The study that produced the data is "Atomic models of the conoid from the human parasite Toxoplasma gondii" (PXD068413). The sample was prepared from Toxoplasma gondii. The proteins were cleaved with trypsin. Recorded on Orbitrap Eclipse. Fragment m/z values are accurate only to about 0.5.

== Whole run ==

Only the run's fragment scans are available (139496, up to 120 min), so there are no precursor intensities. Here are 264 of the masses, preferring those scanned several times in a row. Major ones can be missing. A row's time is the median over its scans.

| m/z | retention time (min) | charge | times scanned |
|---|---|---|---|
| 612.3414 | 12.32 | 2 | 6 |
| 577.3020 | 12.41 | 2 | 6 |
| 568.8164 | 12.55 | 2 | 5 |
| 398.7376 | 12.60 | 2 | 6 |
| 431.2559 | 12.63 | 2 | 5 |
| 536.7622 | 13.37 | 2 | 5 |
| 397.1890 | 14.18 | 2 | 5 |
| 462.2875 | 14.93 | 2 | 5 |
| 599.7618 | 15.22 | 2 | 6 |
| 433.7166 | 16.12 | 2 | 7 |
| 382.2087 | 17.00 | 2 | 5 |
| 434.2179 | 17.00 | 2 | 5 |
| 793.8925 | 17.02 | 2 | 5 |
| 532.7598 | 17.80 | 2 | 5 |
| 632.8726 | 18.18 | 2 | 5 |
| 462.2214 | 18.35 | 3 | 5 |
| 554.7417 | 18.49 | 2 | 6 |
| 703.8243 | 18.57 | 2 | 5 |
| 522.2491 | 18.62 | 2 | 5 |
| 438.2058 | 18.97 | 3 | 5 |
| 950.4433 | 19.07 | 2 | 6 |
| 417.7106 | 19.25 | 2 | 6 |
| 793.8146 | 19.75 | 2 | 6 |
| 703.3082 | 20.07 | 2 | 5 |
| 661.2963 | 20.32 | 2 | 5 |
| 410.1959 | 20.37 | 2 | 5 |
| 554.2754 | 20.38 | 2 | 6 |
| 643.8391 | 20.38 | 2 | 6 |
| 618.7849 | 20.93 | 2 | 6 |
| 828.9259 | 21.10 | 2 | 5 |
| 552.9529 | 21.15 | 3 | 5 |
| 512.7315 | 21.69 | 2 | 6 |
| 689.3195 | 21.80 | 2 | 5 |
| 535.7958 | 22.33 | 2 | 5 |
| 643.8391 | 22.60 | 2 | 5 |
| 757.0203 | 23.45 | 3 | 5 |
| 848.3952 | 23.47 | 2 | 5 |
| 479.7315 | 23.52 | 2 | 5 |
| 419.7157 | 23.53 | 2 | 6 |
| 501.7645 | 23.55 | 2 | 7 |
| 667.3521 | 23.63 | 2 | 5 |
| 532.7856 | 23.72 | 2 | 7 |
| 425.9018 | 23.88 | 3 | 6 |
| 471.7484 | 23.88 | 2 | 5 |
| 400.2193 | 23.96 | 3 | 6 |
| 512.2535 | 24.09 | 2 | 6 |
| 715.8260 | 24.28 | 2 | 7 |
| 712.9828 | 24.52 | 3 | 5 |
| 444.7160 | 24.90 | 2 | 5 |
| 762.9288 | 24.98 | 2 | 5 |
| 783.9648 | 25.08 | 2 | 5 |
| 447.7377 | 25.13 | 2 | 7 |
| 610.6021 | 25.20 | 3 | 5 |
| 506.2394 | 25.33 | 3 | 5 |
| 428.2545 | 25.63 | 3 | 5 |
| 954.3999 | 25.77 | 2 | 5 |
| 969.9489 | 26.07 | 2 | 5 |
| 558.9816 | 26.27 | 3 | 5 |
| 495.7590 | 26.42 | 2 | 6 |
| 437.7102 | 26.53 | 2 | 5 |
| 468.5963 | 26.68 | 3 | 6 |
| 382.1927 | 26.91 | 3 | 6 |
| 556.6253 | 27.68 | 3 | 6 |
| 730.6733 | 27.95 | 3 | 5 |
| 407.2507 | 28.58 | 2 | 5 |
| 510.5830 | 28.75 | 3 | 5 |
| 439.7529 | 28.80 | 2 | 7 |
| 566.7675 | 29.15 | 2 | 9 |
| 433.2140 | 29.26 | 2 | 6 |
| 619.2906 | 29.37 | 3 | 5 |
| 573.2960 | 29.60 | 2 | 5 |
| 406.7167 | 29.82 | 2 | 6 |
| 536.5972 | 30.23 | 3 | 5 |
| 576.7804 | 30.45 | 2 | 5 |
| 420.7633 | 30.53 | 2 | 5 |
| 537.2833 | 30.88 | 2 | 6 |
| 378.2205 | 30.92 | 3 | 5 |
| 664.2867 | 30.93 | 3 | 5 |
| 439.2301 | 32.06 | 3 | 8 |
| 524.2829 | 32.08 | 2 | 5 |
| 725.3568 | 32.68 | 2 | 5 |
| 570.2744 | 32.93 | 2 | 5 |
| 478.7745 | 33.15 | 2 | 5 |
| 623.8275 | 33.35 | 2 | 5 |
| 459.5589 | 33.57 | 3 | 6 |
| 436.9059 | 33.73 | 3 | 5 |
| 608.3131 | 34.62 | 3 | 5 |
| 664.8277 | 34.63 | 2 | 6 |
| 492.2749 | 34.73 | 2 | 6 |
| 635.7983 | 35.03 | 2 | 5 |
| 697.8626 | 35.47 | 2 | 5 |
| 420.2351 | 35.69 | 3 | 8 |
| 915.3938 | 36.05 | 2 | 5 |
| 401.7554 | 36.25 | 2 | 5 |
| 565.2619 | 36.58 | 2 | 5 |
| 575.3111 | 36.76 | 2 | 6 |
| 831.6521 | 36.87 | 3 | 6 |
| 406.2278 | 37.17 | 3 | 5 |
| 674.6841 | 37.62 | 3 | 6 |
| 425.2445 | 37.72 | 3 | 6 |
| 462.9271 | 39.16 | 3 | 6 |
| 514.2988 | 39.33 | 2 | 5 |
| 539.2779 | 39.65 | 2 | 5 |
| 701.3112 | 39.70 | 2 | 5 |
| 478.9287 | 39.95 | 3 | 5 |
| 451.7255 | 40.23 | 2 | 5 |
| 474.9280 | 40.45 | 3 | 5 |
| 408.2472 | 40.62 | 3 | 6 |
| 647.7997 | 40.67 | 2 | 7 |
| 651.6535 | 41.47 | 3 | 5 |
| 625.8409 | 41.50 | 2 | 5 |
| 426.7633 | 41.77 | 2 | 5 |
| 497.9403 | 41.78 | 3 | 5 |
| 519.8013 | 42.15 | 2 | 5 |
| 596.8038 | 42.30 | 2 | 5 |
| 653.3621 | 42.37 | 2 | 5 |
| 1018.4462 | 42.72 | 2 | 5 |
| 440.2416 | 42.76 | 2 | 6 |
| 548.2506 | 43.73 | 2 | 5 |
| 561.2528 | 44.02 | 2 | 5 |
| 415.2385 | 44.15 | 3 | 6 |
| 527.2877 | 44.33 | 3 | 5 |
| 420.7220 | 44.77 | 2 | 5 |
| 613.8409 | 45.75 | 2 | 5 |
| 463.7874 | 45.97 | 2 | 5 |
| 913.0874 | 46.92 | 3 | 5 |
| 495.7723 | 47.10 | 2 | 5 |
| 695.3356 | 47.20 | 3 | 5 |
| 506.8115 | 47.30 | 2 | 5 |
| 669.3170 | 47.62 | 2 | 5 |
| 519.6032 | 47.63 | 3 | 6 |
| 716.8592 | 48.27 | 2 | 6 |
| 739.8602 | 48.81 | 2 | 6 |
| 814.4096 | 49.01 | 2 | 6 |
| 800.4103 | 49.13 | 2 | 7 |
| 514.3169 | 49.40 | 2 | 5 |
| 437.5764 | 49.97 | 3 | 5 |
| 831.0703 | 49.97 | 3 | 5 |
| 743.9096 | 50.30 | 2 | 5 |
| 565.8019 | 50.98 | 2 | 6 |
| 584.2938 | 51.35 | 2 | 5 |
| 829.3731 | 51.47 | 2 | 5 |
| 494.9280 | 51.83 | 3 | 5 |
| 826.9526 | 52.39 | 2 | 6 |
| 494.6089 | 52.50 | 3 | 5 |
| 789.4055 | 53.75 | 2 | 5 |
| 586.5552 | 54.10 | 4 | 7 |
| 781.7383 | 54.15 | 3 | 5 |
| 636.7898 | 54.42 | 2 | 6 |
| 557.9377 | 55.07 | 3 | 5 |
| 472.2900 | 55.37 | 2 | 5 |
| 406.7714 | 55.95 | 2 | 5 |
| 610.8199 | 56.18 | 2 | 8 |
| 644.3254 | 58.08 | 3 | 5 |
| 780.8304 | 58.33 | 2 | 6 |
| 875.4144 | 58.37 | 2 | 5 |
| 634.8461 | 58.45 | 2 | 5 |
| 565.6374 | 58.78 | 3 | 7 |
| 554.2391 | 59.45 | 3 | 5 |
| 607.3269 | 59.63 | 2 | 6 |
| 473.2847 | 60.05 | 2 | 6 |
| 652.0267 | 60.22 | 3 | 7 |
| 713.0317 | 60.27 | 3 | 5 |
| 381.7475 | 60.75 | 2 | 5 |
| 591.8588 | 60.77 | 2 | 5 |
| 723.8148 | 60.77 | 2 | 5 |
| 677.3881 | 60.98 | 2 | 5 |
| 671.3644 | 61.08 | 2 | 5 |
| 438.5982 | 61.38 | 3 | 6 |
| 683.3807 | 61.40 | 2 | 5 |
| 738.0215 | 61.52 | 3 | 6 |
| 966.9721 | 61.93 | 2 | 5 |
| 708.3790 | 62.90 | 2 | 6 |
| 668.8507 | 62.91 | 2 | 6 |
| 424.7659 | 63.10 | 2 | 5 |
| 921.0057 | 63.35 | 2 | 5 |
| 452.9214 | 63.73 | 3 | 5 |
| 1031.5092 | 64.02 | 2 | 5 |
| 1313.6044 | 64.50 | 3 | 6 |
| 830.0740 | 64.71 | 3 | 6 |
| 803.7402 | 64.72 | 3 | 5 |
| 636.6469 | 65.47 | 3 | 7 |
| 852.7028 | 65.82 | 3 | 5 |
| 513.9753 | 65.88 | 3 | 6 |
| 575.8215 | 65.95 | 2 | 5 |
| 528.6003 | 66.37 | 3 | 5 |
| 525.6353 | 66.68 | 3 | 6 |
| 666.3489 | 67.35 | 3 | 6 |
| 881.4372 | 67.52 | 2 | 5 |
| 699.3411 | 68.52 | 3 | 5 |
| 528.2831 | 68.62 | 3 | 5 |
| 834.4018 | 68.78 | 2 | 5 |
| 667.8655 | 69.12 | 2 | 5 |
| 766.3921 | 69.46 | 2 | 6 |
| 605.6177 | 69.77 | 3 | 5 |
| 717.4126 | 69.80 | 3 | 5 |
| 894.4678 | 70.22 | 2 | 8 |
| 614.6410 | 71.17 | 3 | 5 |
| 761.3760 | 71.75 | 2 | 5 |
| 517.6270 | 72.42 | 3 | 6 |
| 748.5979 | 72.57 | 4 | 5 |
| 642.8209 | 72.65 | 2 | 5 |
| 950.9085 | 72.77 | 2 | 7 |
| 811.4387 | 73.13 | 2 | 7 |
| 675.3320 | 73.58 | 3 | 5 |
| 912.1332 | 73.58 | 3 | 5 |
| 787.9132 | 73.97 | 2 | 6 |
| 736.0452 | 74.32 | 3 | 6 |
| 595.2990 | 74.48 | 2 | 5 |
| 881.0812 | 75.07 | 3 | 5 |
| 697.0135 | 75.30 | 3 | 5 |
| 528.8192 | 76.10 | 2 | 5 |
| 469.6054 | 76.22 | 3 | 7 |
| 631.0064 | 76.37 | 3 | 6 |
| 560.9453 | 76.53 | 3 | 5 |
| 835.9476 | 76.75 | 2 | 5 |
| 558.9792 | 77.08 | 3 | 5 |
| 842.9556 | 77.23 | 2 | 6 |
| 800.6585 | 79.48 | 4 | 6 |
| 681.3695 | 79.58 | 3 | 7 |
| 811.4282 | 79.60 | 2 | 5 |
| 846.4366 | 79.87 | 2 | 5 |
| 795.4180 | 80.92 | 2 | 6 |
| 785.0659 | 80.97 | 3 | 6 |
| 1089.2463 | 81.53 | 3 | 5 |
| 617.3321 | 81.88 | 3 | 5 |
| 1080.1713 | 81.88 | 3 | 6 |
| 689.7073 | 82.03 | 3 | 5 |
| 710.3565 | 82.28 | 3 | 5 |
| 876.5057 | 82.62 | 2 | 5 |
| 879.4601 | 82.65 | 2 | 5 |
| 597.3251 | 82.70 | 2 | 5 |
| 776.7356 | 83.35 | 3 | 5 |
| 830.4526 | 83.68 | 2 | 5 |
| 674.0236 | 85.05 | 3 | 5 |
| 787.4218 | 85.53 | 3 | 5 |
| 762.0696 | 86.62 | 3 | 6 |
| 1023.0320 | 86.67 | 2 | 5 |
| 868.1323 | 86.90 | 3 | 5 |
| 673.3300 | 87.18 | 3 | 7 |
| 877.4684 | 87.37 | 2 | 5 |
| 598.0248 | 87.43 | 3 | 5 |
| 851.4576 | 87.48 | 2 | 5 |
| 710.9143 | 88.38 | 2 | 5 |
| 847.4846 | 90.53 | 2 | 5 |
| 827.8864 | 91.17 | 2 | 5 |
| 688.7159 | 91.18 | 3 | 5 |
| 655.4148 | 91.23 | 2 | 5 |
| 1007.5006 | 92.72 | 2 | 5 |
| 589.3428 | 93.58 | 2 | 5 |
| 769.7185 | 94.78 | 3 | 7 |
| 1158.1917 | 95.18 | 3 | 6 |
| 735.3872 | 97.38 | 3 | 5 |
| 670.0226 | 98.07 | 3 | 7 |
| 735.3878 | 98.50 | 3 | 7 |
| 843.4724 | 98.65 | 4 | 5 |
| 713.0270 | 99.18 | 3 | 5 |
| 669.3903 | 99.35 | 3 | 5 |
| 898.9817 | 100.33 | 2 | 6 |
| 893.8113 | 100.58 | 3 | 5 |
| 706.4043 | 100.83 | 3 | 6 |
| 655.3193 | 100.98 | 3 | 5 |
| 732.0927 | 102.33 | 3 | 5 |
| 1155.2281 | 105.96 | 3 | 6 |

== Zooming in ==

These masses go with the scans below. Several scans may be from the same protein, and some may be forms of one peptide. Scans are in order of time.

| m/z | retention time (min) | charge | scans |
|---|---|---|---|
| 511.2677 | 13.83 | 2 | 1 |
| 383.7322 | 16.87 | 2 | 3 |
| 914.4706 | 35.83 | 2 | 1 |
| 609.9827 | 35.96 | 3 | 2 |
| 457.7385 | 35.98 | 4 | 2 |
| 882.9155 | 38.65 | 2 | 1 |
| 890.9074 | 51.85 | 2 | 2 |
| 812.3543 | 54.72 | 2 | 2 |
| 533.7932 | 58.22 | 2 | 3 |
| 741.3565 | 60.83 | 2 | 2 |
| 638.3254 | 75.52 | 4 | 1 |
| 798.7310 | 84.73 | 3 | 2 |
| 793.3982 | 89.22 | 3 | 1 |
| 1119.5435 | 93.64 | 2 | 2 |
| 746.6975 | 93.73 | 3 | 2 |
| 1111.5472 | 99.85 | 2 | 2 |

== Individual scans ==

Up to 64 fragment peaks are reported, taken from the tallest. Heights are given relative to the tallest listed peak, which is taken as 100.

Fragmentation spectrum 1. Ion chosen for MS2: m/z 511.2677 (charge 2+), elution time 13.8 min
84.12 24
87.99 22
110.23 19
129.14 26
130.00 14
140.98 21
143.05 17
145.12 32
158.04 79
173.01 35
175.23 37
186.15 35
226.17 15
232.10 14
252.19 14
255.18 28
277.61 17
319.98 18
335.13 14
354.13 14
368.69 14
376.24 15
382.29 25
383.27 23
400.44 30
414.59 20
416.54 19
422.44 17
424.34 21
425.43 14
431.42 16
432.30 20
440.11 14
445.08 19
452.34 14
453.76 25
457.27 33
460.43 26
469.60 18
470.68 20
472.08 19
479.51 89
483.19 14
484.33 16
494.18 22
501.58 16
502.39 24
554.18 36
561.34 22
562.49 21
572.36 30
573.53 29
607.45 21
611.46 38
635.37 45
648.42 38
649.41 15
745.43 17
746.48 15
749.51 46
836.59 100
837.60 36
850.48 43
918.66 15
Annotated peaks: 175.23: y1 +R | 460.43: y4 +LAT | 561.34: y5 +T | 648.42: y6 +S | 749.51: y7 +T | 836.59: y8 +S | 186.15: b2 +NA | 255.18: b3-H2O | 158.04: a2 | 502.39: prec-H2O++ | 649.41: y6 M+1 | 837.60: y8 M+1
Proposed peptides:
- NASTSTLATR	0.99
Source protein: Mov34/MPN/PAD-1 family protein (TGME49_269250, A0A125YH12)

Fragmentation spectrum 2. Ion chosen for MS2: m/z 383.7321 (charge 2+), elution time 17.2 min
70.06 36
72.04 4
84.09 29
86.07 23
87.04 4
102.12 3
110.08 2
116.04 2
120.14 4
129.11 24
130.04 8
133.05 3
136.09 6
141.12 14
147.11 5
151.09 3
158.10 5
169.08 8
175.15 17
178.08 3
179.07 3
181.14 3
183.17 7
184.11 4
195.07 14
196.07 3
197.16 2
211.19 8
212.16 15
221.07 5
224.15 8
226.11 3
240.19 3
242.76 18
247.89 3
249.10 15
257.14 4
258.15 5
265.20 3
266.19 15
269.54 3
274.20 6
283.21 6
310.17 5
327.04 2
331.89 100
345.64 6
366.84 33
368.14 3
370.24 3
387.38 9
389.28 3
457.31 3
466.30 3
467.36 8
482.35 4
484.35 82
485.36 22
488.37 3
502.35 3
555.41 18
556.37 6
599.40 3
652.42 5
Annotated peaks: 175.15: y1 +R | 274.20: y2 +V | 387.38: y3 +L | 484.35: y4 +P | 242.76: y4++ | 555.41: y5 +A | 652.42: y6 +P | 212.16: b2 +NP | 283.21: b3 +A | 158.10: y1-NH3 | 467.36: y4-NH3 | 195.07: b2-NH3 | 265.20: b3-H2O | 266.19: b3-NH3 | 70.06: imm P | 72.04: imm V | 86.07: imm L/I | 485.36: y4 M+1 | 556.37: y5 M+1
Proposed peptides:
- NPAPLVR	0.95
Source protein: Uncharacterized protein (TGRH88_039720, A0A7J6JYY2)

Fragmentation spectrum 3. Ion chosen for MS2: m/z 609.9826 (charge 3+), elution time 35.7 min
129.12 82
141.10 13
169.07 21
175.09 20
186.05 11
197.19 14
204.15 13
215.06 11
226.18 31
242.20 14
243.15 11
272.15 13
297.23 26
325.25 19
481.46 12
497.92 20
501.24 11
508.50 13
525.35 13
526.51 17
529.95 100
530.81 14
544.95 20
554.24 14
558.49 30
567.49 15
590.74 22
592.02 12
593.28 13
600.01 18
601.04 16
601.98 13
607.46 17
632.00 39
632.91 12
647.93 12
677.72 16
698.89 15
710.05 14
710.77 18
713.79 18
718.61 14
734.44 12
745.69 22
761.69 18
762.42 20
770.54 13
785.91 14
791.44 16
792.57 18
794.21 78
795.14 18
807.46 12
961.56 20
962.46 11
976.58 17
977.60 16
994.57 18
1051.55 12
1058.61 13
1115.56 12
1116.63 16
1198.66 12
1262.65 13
Annotated peaks: 175.09: y1 +R | 807.46: y6 | 961.56: y8 +PG | 481.46: y8++ | 1058.61: y9 +P | 1115.56: y10 +G | 558.49: y10++ | 1262.65: y11 +F | 632.00: y11++ | 710.05: y13++ +GV | 745.69: y14++ +A | 794.21: y15++ +P | 242.20: b2 +KL | 770.54: b8 | 710.77: b14++ | 529.95: y9++ or y15+++ | 962.46: y8 M+1
Proposed peptides:
- KLPAGVFGPPGHM[Oxidation]NYAR	0.99
Source protein: Uncharacterized protein (TGRH88_039720, A0A7J6JYY2)

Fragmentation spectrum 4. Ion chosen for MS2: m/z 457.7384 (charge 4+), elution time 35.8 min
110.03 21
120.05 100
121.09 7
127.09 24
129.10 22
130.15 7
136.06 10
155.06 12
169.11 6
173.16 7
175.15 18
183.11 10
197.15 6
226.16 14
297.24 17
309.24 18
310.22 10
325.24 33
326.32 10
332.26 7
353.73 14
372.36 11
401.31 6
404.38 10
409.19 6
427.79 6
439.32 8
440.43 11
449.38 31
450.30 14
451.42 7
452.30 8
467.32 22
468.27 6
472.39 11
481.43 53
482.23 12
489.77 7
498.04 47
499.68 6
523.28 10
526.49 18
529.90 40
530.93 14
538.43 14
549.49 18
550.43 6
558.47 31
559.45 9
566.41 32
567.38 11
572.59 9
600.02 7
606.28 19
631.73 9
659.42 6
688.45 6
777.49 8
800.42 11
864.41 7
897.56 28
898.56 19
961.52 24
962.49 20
Same neutral mass as scan 3, at another charge and at about the same time. Shared peaks include that scan's y1, y8, y8++, y10++ and y11++.
Annotated peaks: 175.15: y1 +R | 409.19: y3 +YA | 523.28: y4 +N | 404.38: y6++ +HM[Oxidation] | 864.41: y7 +G | 961.52: y8 +P | 481.43: y8++ | 353.73: y9+++ +P | 558.47: y10++ +G | 631.73: y11++ +F | 467.32: b5 | 566.41: b6 +V | 449.38: b5-H2O | 439.32: a5 | 538.43: a6 | 529.90: y9++ or y15+++ | 110.03: imm H | 120.05: imm F | 136.06: imm Y | 468.27: b5 M+1 | 567.38: b6 M+1
Proposed peptides:
- KLPAGVFGPPGHM[Oxidation]NYAR	0.99
Source protein: Uncharacterized protein (TGRH88_039720, A0A7J6JYY2)

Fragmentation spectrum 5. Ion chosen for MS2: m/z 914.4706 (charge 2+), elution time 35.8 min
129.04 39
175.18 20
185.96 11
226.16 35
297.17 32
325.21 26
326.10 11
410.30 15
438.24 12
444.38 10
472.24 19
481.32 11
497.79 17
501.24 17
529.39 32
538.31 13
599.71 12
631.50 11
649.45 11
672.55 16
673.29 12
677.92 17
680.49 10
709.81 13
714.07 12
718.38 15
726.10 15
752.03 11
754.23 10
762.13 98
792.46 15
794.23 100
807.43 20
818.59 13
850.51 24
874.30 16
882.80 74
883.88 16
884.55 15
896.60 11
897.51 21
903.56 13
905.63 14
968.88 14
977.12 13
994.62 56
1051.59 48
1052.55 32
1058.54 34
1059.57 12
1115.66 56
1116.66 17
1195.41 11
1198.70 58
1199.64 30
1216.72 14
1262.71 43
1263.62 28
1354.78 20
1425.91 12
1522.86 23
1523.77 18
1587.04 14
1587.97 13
The same neutral mass as scan 3, in a different charge state and at about the same time. The peaks in common include that scan's y1, y6, y8++, y9, y10, y11, y13++ and y15++.
Annotated peaks: 175.18: y1 +R | 807.43: y6 | 481.32: y8++ +PG | 1058.54: y9 +P | 1115.66: y10 +G | 1262.71: y11 +F | 709.81: y13++ +GV | 794.23: y15++ +PA | 410.30: b4 | 850.51: b9-NH3 or y16++ | 905.63: prec-H2O++ | 1059.57: y9 M+1 | 1116.66: y10 M+1 | 1263.62: y11 M+1
Proposed peptides:
- KLPAGVFGPPGHM[Oxidation]NYAR	0.99
Source protein: Uncharacterized protein (TGRH88_039720, A0A7J6JYY2)

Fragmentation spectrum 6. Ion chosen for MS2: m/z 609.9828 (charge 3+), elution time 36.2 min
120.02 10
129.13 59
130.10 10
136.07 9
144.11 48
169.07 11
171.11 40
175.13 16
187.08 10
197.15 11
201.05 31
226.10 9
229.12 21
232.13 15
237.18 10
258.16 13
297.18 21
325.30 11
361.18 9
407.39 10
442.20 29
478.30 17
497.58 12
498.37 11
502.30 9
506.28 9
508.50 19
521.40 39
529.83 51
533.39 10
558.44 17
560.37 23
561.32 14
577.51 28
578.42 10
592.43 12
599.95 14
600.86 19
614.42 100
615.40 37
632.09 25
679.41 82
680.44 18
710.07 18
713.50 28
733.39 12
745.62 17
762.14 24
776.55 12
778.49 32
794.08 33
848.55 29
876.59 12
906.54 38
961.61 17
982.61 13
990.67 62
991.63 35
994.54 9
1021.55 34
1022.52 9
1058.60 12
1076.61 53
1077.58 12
The same neutral mass as scan 5, at another charge and at about the same time. Recurring here: that scan's y1, y9, y13++ and y15++.
Annotated peaks: 175.13: y1 +R | 961.61: y8 | 1058.60: y9 +P | 558.44: y10++ +G | 632.09: y11++ +F | 710.07: y13++ +GV | 745.62: y14++ +A | 497.58: y14+++ | 794.08: y15++ +P | 713.50: b7 | 1021.55: b11 | 229.12: y2-NH3 | 506.28: y4-NH3 | 502.30: b11-H2O++ | 529.83: y9++ or y15+++ | 120.02: imm F | 136.07: imm Y | 1022.52: b11 M+1
Proposed peptides:
- KLPAGVFGPPGHM[Oxidation]NYAR	0.99
Source protein: Uncharacterized protein (TGRH88_039720, A0A7J6JYY2)

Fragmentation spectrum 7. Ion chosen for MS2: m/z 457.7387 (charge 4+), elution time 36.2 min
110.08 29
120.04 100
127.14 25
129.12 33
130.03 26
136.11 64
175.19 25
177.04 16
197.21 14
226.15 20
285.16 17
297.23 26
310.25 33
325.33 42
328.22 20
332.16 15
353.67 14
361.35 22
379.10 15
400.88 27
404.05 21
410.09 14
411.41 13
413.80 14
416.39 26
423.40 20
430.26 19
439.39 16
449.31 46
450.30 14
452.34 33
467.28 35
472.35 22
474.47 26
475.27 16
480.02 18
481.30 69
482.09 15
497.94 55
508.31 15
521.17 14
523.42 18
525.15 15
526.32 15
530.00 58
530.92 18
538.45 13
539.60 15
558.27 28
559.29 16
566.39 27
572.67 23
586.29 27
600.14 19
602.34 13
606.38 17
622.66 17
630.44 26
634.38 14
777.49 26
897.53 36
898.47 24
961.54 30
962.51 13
The same neutral mass as scan 3, at another charge. The peaks in common include scan 3's y1, y8, y8++ and y10++.
Annotated peaks: 175.19: y1 +R | 523.42: y4 +NYA | 961.54: y8 | 481.30: y8++ | 530.00: y9++ +P | 558.27: y10++ +G | 467.28: b5 | 566.39: b6 +V | 449.31: b5-H2O | 110.08: imm H | 120.04: imm F | 136.11: imm Y | 450.30: b5-H2O M+1 | 962.51: y8 M+1
Proposed peptides:
- KLPAGVFGPPGHM[Oxidation]NYAR	0.99
Source protein: Uncharacterized protein (TGRH88_039720, A0A7J6JYY2)

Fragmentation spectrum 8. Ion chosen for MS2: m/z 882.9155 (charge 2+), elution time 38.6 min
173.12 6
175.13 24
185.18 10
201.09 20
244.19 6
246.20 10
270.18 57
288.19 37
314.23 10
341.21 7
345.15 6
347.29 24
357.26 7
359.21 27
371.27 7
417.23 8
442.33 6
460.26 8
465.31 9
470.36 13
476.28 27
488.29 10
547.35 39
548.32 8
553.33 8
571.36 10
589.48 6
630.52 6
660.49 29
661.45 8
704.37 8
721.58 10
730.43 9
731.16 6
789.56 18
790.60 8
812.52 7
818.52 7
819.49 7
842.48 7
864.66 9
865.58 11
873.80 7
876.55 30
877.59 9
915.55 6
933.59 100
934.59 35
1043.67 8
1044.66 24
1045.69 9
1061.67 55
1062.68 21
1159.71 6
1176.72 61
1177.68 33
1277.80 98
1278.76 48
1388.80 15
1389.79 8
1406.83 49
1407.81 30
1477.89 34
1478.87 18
Annotated peaks: 246.20: y2 +AR | 347.29: y3 +T | 476.28: y4 +E | 547.35: y5 +A | 660.49: y6 +L | 789.56: y7 +E | 876.55: y8 +S | 933.59: y9 +G | 1061.67: y10 +Q | 1176.72: y11 +D | 1277.80: y12 +T | 1406.83: y13 +E | 1477.89: y14 +A | 288.19: b3 +SSI | 359.21: b4 +A | 488.29: b5 +E | 589.48: b6 +T | 704.37: b7 +D | 915.55: y9-H2O | 1043.67: y10-H2O | 1044.66: y10-NH3 | 1159.71: y11-NH3 | 630.52: y12-H2O++ | 1388.80: y13-H2O | 730.43: y14-H2O++ | 270.18: b3-H2O | 341.21: b4-H2O | 470.36: b5-H2O | 571.36: b6-H2O | 460.26: a5 | 175.13: b2 or y1 | 548.32: y5 M+1 | 661.45: y6 M+1 | 790.60: y7 M+1 | 877.59: y8 M+1 | 934.59: y9 M+1 | 1045.69: y10-NH3 M+1 | 1062.68: y10 M+1 | 1177.68: y11 M+1 | 1278.76: y12 M+1 | 1407.81: y13 M+1 | 1478.87: y14 M+1
Proposed peptides:
- SSIAETDQGSELAETAR	0.99
Source protein: Uncharacterized protein (TGRH88_039720, A0A7J6JYY2)

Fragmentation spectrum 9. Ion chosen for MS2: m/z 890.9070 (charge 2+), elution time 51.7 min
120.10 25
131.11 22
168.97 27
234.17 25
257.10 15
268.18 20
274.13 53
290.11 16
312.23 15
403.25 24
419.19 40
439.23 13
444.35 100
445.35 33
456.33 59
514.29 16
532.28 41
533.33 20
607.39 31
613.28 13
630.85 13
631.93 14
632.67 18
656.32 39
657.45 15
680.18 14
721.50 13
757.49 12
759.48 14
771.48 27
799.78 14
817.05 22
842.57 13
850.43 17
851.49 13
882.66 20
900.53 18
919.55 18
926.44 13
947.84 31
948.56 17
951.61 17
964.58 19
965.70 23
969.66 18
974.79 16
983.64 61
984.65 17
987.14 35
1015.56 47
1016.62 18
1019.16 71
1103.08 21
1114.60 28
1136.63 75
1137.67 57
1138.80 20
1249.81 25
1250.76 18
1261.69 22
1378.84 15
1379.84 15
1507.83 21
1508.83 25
Annotated peaks: 234.17: y2 +SK | 444.35: y4 +PL | 607.39: y5 +Y | 721.50: y6 +N | 850.43: y7 +E | 964.58: y8 +N | 1136.63: y10 +GD | 1249.81: y11 +L | 1378.84: y12 +E | 1507.83: y13 +E | 274.13: b2 +IC[Carbamidomethyl] | 403.25: b3 +E | 532.28: b4 +E | 514.29: b4-H2O | 445.35: y4 M+1 | 1137.67: y10 M+1 | 1250.76: y11 M+1 | 1379.84: y12 M+1
Proposed peptides:
- IC[Carbamidomethyl]EELGDNENYPLSK	0.99
Source protein: Ubiquitin, putative (TGME49_248460, A0A125YL83)

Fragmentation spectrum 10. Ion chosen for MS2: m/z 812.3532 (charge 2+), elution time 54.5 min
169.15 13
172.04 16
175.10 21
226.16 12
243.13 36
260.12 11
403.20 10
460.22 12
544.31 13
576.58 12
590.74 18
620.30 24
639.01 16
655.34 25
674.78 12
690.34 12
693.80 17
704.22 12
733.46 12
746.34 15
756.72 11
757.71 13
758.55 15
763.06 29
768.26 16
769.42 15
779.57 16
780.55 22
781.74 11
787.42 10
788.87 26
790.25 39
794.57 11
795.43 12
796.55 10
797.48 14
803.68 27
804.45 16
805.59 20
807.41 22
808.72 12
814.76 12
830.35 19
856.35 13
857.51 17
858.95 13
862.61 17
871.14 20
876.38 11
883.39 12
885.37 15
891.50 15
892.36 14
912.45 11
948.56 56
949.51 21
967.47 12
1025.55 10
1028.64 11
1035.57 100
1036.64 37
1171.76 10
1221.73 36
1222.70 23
Annotated peaks: 175.10: y1 +R | 460.22: y4 +GID | 620.30: y5 +C[Carbamidomethyl] | 733.46: y6 +L | 804.45: y7 +A | 891.50: y8 +S | 948.56: y9 +G | 1035.57: y10 +S | 1221.73: y11 +W | 172.04: b2 +GN | 243.13: b3 +A | 787.42: y7-NH3 | 226.16: b3-NH3 | 403.20: b4 or y3 | 803.68: prec-H2O++ | 949.51: y9 M+1 | 1036.64: y10 M+1 | 1222.70: y11 M+1
Proposed peptides:
- GNAC[Carbamidomethyl]WSGSALC[Carbamidomethyl]GIDR	0.99
Source protein: Uncharacterized protein (TGRH88_039720, A0A7J6JYY2)

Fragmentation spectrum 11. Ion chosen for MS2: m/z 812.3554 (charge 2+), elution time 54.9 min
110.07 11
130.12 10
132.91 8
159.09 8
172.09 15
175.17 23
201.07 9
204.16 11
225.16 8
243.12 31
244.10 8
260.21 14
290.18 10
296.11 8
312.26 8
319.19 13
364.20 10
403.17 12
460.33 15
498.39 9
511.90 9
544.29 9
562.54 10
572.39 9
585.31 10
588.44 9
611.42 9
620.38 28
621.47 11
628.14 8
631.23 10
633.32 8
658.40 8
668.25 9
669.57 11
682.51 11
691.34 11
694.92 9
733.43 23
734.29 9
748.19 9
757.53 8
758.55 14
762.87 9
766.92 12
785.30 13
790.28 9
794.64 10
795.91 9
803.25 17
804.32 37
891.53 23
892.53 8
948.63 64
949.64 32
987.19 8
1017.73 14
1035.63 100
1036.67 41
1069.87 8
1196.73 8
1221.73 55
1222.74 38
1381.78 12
Same precursor as scan 10 and at about the same time. Shared peaks include that scan's b3, y1, y4, y5, y7, y9, y10 and y11.
Annotated peaks: 175.17: y1 +R | 290.18: y2 +D | 460.33: y4 +GI | 620.38: y5 +C[Carbamidomethyl] | 804.32: y7 +AL | 948.63: y9 +GS | 1035.63: y10 +S | 1221.73: y11 +W | 611.42: y11++ | 1381.78: y12 +C[Carbamidomethyl] | 691.34: y12++ | 172.09: b2 +GN | 243.12: b3 +A | 225.16: b3-H2O | 572.39: b5-NH3 | 658.40: b6-H2O | 403.17: b4 or y3 | 733.43: y6 or b7 | 891.53: y8 or b9 | 159.09: imm W | 621.47: y5 M+1 | 949.64: y9 M+1 | 1036.67: y10 M+1 | 1222.74: y11 M+1
Proposed peptides:
- GNAC[Carbamidomethyl]WSGSALC[Carbamidomethyl]GIDR	0.99
Source protein: Uncharacterized protein (TGRH88_039720, A0A7J6JYY2)

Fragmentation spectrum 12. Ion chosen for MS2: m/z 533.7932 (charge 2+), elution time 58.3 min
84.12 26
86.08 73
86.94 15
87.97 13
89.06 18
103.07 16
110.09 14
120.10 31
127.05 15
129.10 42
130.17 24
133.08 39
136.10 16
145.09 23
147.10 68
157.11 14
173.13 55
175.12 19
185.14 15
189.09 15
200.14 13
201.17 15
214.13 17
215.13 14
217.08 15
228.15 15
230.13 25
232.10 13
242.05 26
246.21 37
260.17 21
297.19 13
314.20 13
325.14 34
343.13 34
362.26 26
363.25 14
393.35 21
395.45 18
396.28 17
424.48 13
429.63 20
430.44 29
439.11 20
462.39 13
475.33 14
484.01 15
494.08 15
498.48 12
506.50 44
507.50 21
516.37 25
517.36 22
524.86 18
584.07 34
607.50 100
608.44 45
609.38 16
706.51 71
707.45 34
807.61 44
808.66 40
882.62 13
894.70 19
Annotated peaks: 147.10: y1 +K | 246.21: y2 +V | 393.35: y3 +F | 506.50: y4 +L | 607.50: y5 +T | 706.51: y6 +V | 807.61: y7 +T | 894.70: y8 +S | 173.13: b2 +DG | 260.17: b3 +S | 129.10: y1-H2O | 228.15: y2-H2O | 242.05: b3-H2O | 343.13: b4-H2O | 145.09: a2 | 232.10: a3 | 524.86: prec-H2O++ | 86.08: imm L/I | 120.10: imm F | 608.44: y5 M+1 | 707.45: y6 M+1
Proposed peptides:
- DGSTVTLFVK	0.99
Source protein: Ubiquitin, putative (TGME49_248460, A0A125YL83)

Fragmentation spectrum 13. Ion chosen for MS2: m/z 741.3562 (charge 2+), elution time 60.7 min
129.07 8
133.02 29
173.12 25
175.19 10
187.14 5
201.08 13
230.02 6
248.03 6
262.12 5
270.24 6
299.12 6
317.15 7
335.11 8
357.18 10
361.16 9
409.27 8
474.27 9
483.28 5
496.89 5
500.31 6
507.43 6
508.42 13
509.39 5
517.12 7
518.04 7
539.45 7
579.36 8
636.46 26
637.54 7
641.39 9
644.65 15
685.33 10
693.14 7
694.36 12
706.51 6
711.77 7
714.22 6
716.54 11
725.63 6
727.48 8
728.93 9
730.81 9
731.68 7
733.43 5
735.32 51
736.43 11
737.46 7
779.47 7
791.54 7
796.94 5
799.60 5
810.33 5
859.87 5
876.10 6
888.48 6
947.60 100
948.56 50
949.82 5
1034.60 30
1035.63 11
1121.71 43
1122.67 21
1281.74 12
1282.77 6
Annotated peaks: 175.19: y1 +R | 262.12: y2 +S | 409.27: y3 +F | 508.42: y4 +V | 579.36: y5 +A | 636.46: y6 +G | 735.32: y7 +V | 947.60: y9 +PD | 474.27: y9++ | 1034.60: y10 +S | 518.04: y10++ | 1121.71: y11 +S | 1281.74: y12 +C[Carbamidomethyl] | 641.39: y12++ | 201.08: b2 +SL | 361.16: b3 +C[Carbamidomethyl] | 173.12: a2 | 507.43: a5 | 509.39: y4 M+1 | 637.54: y6 M+1 | 736.43: y7 M+1 | 948.56: y9 M+1 | 1035.63: y10 M+1 | 1122.67: y11 M+1 | 1282.77: y12 M+1
Proposed peptides:
- SLC[Carbamidomethyl]SSPDVGAVFSR	0.99
Source protein: Uncharacterized protein (TGRH88_039720, A0A7J6JYY2)

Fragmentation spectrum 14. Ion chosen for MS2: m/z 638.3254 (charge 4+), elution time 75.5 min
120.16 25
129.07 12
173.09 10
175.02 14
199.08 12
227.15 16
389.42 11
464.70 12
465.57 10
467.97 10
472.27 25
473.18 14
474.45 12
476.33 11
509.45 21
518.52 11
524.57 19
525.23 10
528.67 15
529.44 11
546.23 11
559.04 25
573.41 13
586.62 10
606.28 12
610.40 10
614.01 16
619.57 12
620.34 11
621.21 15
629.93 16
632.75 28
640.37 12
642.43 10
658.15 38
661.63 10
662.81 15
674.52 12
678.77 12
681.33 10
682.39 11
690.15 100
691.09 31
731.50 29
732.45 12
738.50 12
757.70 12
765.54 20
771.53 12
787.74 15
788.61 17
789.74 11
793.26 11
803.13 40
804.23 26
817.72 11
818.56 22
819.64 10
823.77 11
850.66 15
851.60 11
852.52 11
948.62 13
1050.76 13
Annotated peaks: 472.27: y4 | 573.41: y5 +T | 674.52: y6 +T | 731.50: y7 +G | 818.56: y8 +S | 509.45: b4 | 559.04: b9++ | 690.15: b11++ +FD | 738.50: b12++ +P | 803.13: b13++ +E | 120.16: imm F | 732.45: y7 M+1 | 819.64: y8 M+1
Proposed peptides:
- RRVPDVFM[Oxidation]VFDPEQSGTTPLSR	0.99
Source protein: Uncharacterized protein (TGRH88_039720, A0A7J6JYY2)

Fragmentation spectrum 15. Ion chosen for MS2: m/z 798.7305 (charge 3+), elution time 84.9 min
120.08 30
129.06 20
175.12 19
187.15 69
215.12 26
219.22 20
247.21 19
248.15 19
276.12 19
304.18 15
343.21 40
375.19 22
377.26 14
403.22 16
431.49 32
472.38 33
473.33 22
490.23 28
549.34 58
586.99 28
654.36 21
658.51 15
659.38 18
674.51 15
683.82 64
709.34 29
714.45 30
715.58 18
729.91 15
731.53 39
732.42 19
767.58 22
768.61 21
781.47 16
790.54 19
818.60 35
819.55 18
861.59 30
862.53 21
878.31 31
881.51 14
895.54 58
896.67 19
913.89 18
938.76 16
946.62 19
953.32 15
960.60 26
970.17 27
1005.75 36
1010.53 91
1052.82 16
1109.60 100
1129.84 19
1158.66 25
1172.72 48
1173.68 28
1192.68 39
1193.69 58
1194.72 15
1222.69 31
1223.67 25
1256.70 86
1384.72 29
Relative to scan 14, this peptide measures about 156.10 Da lighter. Shared peaks include scan 14's y4, y6, y7 and y8.
Annotated peaks: 175.12: y1 +R | 472.38: y4 +PLS | 674.51: y6 +TT | 731.53: y7 +G | 818.60: y8 +S | 946.62: y9 +Q | 1172.72: y11 +PE | 586.99: y11++ | 767.58: y14++ +VFD | 714.45: b6 | 861.59: b7 +M[Oxidation] | 431.49: b7++ | 960.60: b8 +V | 1222.69: b10 +FD | 1010.53: b18++ | 120.08: imm F | 715.58: b6 M+1 | 732.42: y7 M+1 | 819.55: y8 M+1 | 862.53: b7 M+1 | 1173.68: y11 M+1 | 1223.67: b10 M+1
Proposed peptides:
- RVPDVFM[Oxidation]VFDPEQSGTTPLSR	0.99
Source protein: Uncharacterized protein (TGRH88_039720, A0A7J6JYY2)

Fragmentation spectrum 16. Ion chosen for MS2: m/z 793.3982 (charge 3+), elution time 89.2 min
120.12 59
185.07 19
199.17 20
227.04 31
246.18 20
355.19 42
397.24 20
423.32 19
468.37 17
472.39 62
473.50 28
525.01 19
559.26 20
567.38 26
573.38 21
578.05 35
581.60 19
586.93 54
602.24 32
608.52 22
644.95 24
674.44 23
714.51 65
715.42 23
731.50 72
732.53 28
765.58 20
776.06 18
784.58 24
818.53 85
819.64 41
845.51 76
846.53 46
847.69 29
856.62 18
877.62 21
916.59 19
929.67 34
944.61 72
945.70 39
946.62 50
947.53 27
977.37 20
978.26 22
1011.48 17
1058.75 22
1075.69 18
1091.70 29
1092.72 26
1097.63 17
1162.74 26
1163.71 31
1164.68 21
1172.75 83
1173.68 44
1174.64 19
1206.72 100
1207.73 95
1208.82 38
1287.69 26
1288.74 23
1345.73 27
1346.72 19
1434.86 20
Against scan 15, the neutral mass is about 16.00 Da lighter. Shared peaks include that scan's b6, y4, y6, y7, y8, y9, y11 and y11++. Moved by the same mass, divided by the ion's charge: scan 15's b7 to 845.51, b7++ to 423.32, b8 to 944.61, b10 to 1206.72.
Annotated peaks: 472.39: y4 | 573.38: y5 +T | 674.44: y6 +T | 731.50: y7 +G | 818.53: y8 +S | 946.62: y9 +Q | 1075.69: y10 +E | 1172.75: y11 +P | 586.93: y11++ | 1287.69: y12 +D | 1434.86: y13 +F | 468.37: b4 | 567.38: b5 +V | 714.51: b6 +F | 845.51: b7 +M | 423.32: b7++ | 944.61: b8 +V | 1091.70: b9 +F | 1206.72: b10 +D | 916.59: a8 | 120.12: imm F | 715.42: b6 M+1 | 732.53: y7 M+1 | 819.64: y8 M+1 | 846.53: b7 M+1 | 945.70: b8 M+1 | 947.53: y9 M+1 | 1173.68: y11 M+1 | 1207.73: b10 M+1 | 1288.74: y12 M+1
Proposed peptides:
- RVPDVFMVFDPEQSGTTPLSR	0.99
Source protein: Uncharacterized protein (TGRH88_039720, A0A7J6JYY2)

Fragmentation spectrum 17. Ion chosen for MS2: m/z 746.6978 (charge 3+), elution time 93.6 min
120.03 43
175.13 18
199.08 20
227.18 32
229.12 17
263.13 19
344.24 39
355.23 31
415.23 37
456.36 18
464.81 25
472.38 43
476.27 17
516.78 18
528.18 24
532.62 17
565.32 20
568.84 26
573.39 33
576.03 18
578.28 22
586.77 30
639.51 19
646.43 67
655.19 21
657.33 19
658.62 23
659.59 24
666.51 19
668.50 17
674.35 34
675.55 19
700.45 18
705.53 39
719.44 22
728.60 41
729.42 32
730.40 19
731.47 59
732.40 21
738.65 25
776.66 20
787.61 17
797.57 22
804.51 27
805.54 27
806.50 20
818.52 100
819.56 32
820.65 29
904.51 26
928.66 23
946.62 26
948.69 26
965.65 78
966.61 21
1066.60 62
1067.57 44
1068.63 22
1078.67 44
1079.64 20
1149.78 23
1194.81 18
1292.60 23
Against scan 15, this peptide measures about 156.10 Da lighter. Shared peaks include scan 15's y1, y4, y6, y7, y8, y9 and y11++. Moved by the same mass: that scan's b7 to 705.53 (b6 here), b8 to 804.51 (b7 here), b10 to 1066.60 (b9 here).
Annotated peaks: 175.13: y1 +R | 472.38: y4 +PLS | 573.39: y5 +T | 674.35: y6 +T | 731.47: y7 +G | 818.52: y8 +S | 946.62: y9 +Q | 586.77: y11++ +PE | 705.53: b6 | 804.51: b7 +V | 1066.60: b9 +FD | 1292.60: b11 +PE | 928.66: y9-H2O | 120.03: imm F | 732.40: y7 M+1 | 819.56: y8 M+1 | 1067.57: b9 M+1
Proposed peptides:
- VPDVFM[Oxidation]VFDPEQSGTTPLSR	0.99
Source protein: Uncharacterized protein (TGRH88_039720, A0A7J6JYY2)

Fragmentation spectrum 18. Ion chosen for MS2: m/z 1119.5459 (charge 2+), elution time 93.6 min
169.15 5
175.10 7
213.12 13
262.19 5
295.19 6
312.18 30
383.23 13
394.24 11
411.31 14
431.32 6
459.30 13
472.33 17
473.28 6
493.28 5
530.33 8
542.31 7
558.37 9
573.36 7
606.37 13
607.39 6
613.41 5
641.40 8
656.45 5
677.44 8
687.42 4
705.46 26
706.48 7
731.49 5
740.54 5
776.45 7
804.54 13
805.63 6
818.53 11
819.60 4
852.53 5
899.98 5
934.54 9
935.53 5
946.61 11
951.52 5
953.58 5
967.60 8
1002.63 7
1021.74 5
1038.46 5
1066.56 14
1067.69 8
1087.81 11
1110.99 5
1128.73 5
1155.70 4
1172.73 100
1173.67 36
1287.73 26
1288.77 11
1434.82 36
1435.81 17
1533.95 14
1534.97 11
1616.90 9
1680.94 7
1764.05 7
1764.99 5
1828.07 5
Same neutral mass as scan 17, in a different charge state and at about the same time. Recurring here: scan 17's b7, b9, y1, y4, y5, y7, y8 and y9.
Annotated peaks: 175.10: y1 +R | 262.19: y2 +S | 472.33: y4 +PL | 573.36: y5 +T | 731.49: y7 +GT | 818.53: y8 +S | 946.61: y9 +Q | 1172.73: y11 +PE | 1287.73: y12 +D | 1434.82: y13 +F | 1533.95: y14 +V | 1680.94: y15 +M[Oxidation] | 1828.07: y16 +F | 1021.74: y18++ +DV | 312.18: b3 +VPD | 411.31: b4 +V | 558.37: b5 +F | 705.46: b6 +M[Oxidation] | 804.54: b7 +V | 951.52: b8 +F | 1066.56: b9 +D | 656.45: y6-H2O | 1155.70: y11-NH3 | 295.19: b3-NH3 | 687.42: b6-H2O | 934.54: b8-NH3 | 169.15: a2 | 383.23: a4 | 530.33: a5 | 677.44: a6 | 776.45: a7 | 1038.46: a9 | 473.28: y4 M+1 | 706.48: b6 M+1 | 805.63: b7 M+1 | 819.60: y8 M+1 | 935.53: b8-NH3 M+1 | 1067.69: b9 M+1 | 1173.67: y11 M+1 | 1288.77: y12 M+1 | 1435.81: y13 M+1 | 1534.97: y14 M+1
Proposed peptides:
- VPDVFM[Oxidation]VFDPEQSGTTPLSR	0.99
Source protein: Uncharacterized protein (TGRH88_039720, A0A7J6JYY2)

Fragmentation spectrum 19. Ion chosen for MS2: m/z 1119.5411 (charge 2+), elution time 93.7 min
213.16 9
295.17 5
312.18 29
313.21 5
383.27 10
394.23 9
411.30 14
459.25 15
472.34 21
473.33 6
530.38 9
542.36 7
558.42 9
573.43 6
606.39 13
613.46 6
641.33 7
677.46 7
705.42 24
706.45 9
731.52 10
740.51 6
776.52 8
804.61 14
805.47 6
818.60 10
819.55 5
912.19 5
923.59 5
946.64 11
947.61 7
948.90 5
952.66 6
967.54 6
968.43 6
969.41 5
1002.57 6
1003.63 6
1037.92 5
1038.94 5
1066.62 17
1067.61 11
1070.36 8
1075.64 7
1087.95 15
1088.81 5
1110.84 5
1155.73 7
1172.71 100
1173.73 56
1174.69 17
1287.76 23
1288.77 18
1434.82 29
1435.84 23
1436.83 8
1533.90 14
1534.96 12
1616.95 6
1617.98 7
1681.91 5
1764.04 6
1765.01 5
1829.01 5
Same neutral mass as scan 17, at another charge and at about the same time. Shared peaks include scan 17's b6, b7, b9, y4, y5, y7, y8 and y9.
Annotated peaks: 472.34: y4 | 573.43: y5 +T | 731.52: y7 +GT | 818.60: y8 +S | 946.64: y9 +Q | 1075.64: y10 +E | 1172.71: y11 +P | 1287.76: y12 +D | 1434.82: y13 +F | 1533.90: y14 +V | 1070.36: y19++ | 312.18: b3 +VPD | 411.30: b4 +V | 558.42: b5 +F | 705.42: b6 +M[Oxidation] | 804.61: b7 +V | 1066.62: b9 +FD | 1155.73: y11-NH3 | 383.27: a4 | 530.38: a5 | 677.46: a6 | 776.52: a7 | 923.59: a8 | 1110.84: prec-H2O++ | 473.33: y4 M+1 | 706.45: b6 M+1 | 805.47: b7 M+1 | 819.55: y8 M+1 | 947.61: y9 M+1 | 1067.61: b9 M+1 | 1173.73: y11 M+1 | 1288.77: y12 M+1 | 1435.84: y13 M+1 | 1534.96: y14 M+1
Proposed peptides:
- VPDVFM[Oxidation]VFDPEQSGTTPLSR	0.99
Source protein: Uncharacterized protein (TGRH88_039720, A0A7J6JYY2)

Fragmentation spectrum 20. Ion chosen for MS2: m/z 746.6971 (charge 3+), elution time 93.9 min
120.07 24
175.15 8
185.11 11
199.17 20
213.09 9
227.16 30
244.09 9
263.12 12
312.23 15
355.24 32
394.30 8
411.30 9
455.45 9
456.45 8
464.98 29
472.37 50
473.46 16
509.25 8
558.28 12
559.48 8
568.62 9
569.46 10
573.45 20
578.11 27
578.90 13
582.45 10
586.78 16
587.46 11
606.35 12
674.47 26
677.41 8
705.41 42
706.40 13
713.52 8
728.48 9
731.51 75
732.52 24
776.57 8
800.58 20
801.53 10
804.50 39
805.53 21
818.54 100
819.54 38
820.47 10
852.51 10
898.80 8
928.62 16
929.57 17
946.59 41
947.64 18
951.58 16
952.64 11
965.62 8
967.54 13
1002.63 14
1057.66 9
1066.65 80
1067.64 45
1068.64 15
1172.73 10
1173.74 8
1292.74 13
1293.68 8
Same neutral mass as scan 19, at another charge and at about the same time. Recurring here: that scan's b7, b9, y4, y5, y7, y8, y9 and y11.
Annotated peaks: 175.15: y1 +R | 472.37: y4 +PLS | 573.45: y5 +T | 674.47: y6 +T | 731.51: y7 +G | 818.54: y8 +S | 946.59: y9 +Q | 1172.73: y11 +PE | 586.78: y11++ | 312.23: b3 +VPD | 411.30: b4 +V | 558.28: b5 +F | 705.41: b6 +M[Oxidation] | 804.50: b7 +V | 951.58: b8 +F | 1066.65: b9 +D | 582.45: b10++ +P | 1292.74: b11 +E | 455.45: y4-NH3 | 713.52: y7-H2O | 800.58: y8-H2O | 928.62: y9-H2O | 929.57: y9-NH3 | 1057.66: y10-H2O | 394.30: b4-NH3 | 677.41: a6 | 776.57: a7 | 120.07: imm F | 473.46: y4 M+1 | 706.40: b6 M+1 | 732.52: y7 M+1 | 805.53: b7 M+1 | 819.54: y8 M+1 | 947.64: y9 M+1 | 952.64: b8 M+1 | 1067.64: b9 M+1 | 1173.74: y11 M+1 | 1293.68: b11 M+1
Proposed peptides:
- VPDVFM[Oxidation]VFDPEQSGTTPLSR	0.99
Source protein: Uncharacterized protein (TGRH88_039720, A0A7J6JYY2)

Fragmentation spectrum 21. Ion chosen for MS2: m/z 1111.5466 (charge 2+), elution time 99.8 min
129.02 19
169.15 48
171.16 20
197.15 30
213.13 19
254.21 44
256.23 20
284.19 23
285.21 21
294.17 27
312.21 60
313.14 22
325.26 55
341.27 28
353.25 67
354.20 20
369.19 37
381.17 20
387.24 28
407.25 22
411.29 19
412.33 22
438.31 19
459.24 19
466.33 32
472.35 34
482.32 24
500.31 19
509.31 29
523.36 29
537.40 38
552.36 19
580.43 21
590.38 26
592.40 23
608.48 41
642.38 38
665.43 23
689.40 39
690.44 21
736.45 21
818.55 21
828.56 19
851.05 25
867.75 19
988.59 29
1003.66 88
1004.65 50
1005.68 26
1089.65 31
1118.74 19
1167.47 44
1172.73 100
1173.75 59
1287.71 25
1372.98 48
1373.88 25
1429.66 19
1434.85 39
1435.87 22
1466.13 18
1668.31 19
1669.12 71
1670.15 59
Relative to scan 19, this peptide measures about 15.99 Da lighter. Recurring here: that scan's b3, b4, y4, y8, y11, y12 and y13. Moved by the same mass: scan 19's b6 to 689.40.
Annotated peaks: 472.35: y4 | 818.55: y8 | 1172.73: y11 +PEQ | 1287.71: y12 +D | 1434.85: y13 +F | 197.15: b2 +VP | 312.21: b3 +D | 411.29: b4 +V | 689.40: b6 +FM | 294.17: b3-H2O | 169.15: a2 | 284.19: a3 | 690.44: b6 M+1 | 1173.75: y11 M+1 | 1435.87: y13 M+1
Proposed peptides:
- VPDVFMVFDPEQSGTTPLSR	0.90
Source protein: Uncharacterized protein (TGRH88_039720, A0A7J6JYY2)

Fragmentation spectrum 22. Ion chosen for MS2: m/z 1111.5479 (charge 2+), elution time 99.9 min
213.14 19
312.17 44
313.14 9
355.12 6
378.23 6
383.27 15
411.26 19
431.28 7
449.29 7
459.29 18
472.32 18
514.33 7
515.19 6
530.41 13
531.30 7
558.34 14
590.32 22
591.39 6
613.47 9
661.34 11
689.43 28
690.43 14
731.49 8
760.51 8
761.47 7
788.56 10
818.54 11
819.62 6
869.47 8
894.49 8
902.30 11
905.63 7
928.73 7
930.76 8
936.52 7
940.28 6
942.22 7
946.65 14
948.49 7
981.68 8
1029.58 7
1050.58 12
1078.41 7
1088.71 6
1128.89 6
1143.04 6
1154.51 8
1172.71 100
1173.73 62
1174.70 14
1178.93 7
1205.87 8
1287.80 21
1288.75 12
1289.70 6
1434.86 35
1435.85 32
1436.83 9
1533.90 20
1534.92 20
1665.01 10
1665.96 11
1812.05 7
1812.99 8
The same precursor as scan 21 and at about the same time. Recurring here: scan 21's b3, b4, b6, y4, y8, y11, y12 and y13.
Annotated peaks: 472.32: y4 | 731.49: y7 +GTT | 818.54: y8 +S | 946.65: y9 +Q | 1172.71: y11 +PE | 1287.80: y12 +D | 1434.86: y13 +F | 1533.90: y14 +V | 1665.01: y15 +M | 1812.05: y16 +F | 312.17: b3 +VPD | 411.26: b4 +V | 558.34: b5 +F | 689.43: b6 +M | 788.56: b7 +V | 1050.58: b9 +FD | 928.73: y9-H2O | 383.27: a4 | 530.41: a5 | 661.34: a6 | 760.51: a7 | 690.43: b6 M+1 | 819.62: y8 M+1 | 1173.73: y11 M+1 | 1288.75: y12 M+1 | 1435.85: y13 M+1 | 1534.92: y14 M+1 | 1665.96: y15 M+1 | 1812.99: y16 M+1
Proposed peptides:
- VPDVFMVFDPEQSGTTPLSR	0.99
Source protein: Uncharacterized protein (TGRH88_039720, A0A7J6JYY2)

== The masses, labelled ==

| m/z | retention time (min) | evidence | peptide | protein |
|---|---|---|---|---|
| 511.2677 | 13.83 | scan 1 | NASTSTLATR | Mov34/MPN/PAD-1 family protein (A0A125YH12) |
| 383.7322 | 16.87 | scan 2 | NPAPLVR | Uncharacterized protein (A0A7J6JYY2) |
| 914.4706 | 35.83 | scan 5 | KLPAGVFGPPGHM[Oxidation]NYAR | Uncharacterized protein (A0A7J6JYY2) |
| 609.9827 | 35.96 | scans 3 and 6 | KLPAGVFGPPGHM[Oxidation]NYAR | Uncharacterized protein (A0A7J6JYY2) |
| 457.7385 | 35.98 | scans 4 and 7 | KLPAGVFGPPGHM[Oxidation]NYAR | Uncharacterized protein (A0A7J6JYY2) |
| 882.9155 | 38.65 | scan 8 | SSIAETDQGSELAETAR | Uncharacterized protein (A0A7J6JYY2) |
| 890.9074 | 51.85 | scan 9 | IC[Carbamidomethyl]EELGDNENYPLSK | Ubiquitin, putative (A0A125YL83) |
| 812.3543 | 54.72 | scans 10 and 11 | GNAC[Carbamidomethyl]WSGSALC[Carbamidomethyl]GIDR | Uncharacterized protein (A0A7J6JYY2) |
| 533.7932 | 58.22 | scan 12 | DGSTVTLFVK | Ubiquitin, putative (A0A125YL83) |
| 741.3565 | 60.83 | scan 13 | SLC[Carbamidomethyl]SSPDVGAVFSR | Uncharacterized protein (A0A7J6JYY2) |
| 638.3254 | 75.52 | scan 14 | RRVPDVFM[Oxidation]VFDPEQSGTTPLSR | Uncharacterized protein (A0A7J6JYY2) |
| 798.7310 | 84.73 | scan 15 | RVPDVFM[Oxidation]VFDPEQSGTTPLSR | Uncharacterized protein (A0A7J6JYY2) |
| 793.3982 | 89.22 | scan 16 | RVPDVFMVFDPEQSGTTPLSR | Uncharacterized protein (A0A7J6JYY2) |
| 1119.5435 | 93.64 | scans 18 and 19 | VPDVFM[Oxidation]VFDPEQSGTTPLSR | Uncharacterized protein (A0A7J6JYY2) |
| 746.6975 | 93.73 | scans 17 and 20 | VPDVFM[Oxidation]VFDPEQSGTTPLSR | Uncharacterized protein (A0A7J6JYY2) |
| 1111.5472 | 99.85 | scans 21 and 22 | VPDVFMVFDPEQSGTTPLSR | Uncharacterized protein (A0A7J6JYY2) |

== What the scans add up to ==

- Scans 2, 3, 4, 5, 6, 7, 8, 10, 11, 13, 14, 15, 16, 17, 18, 19, 20, 21 and 22: 8 peptides of Uncharacterized protein (TGRH88_039720, A0A7J6JYY2). These scans cover residues 739-770, 801-843 and 848-864 of its 931 residues.
- Scans 9 and 12: 2 peptides of Ubiquitin, putative (TGME49_248460, A0A125YL83). These scans cover residues 134-148 and 172-181 of its 216 residues.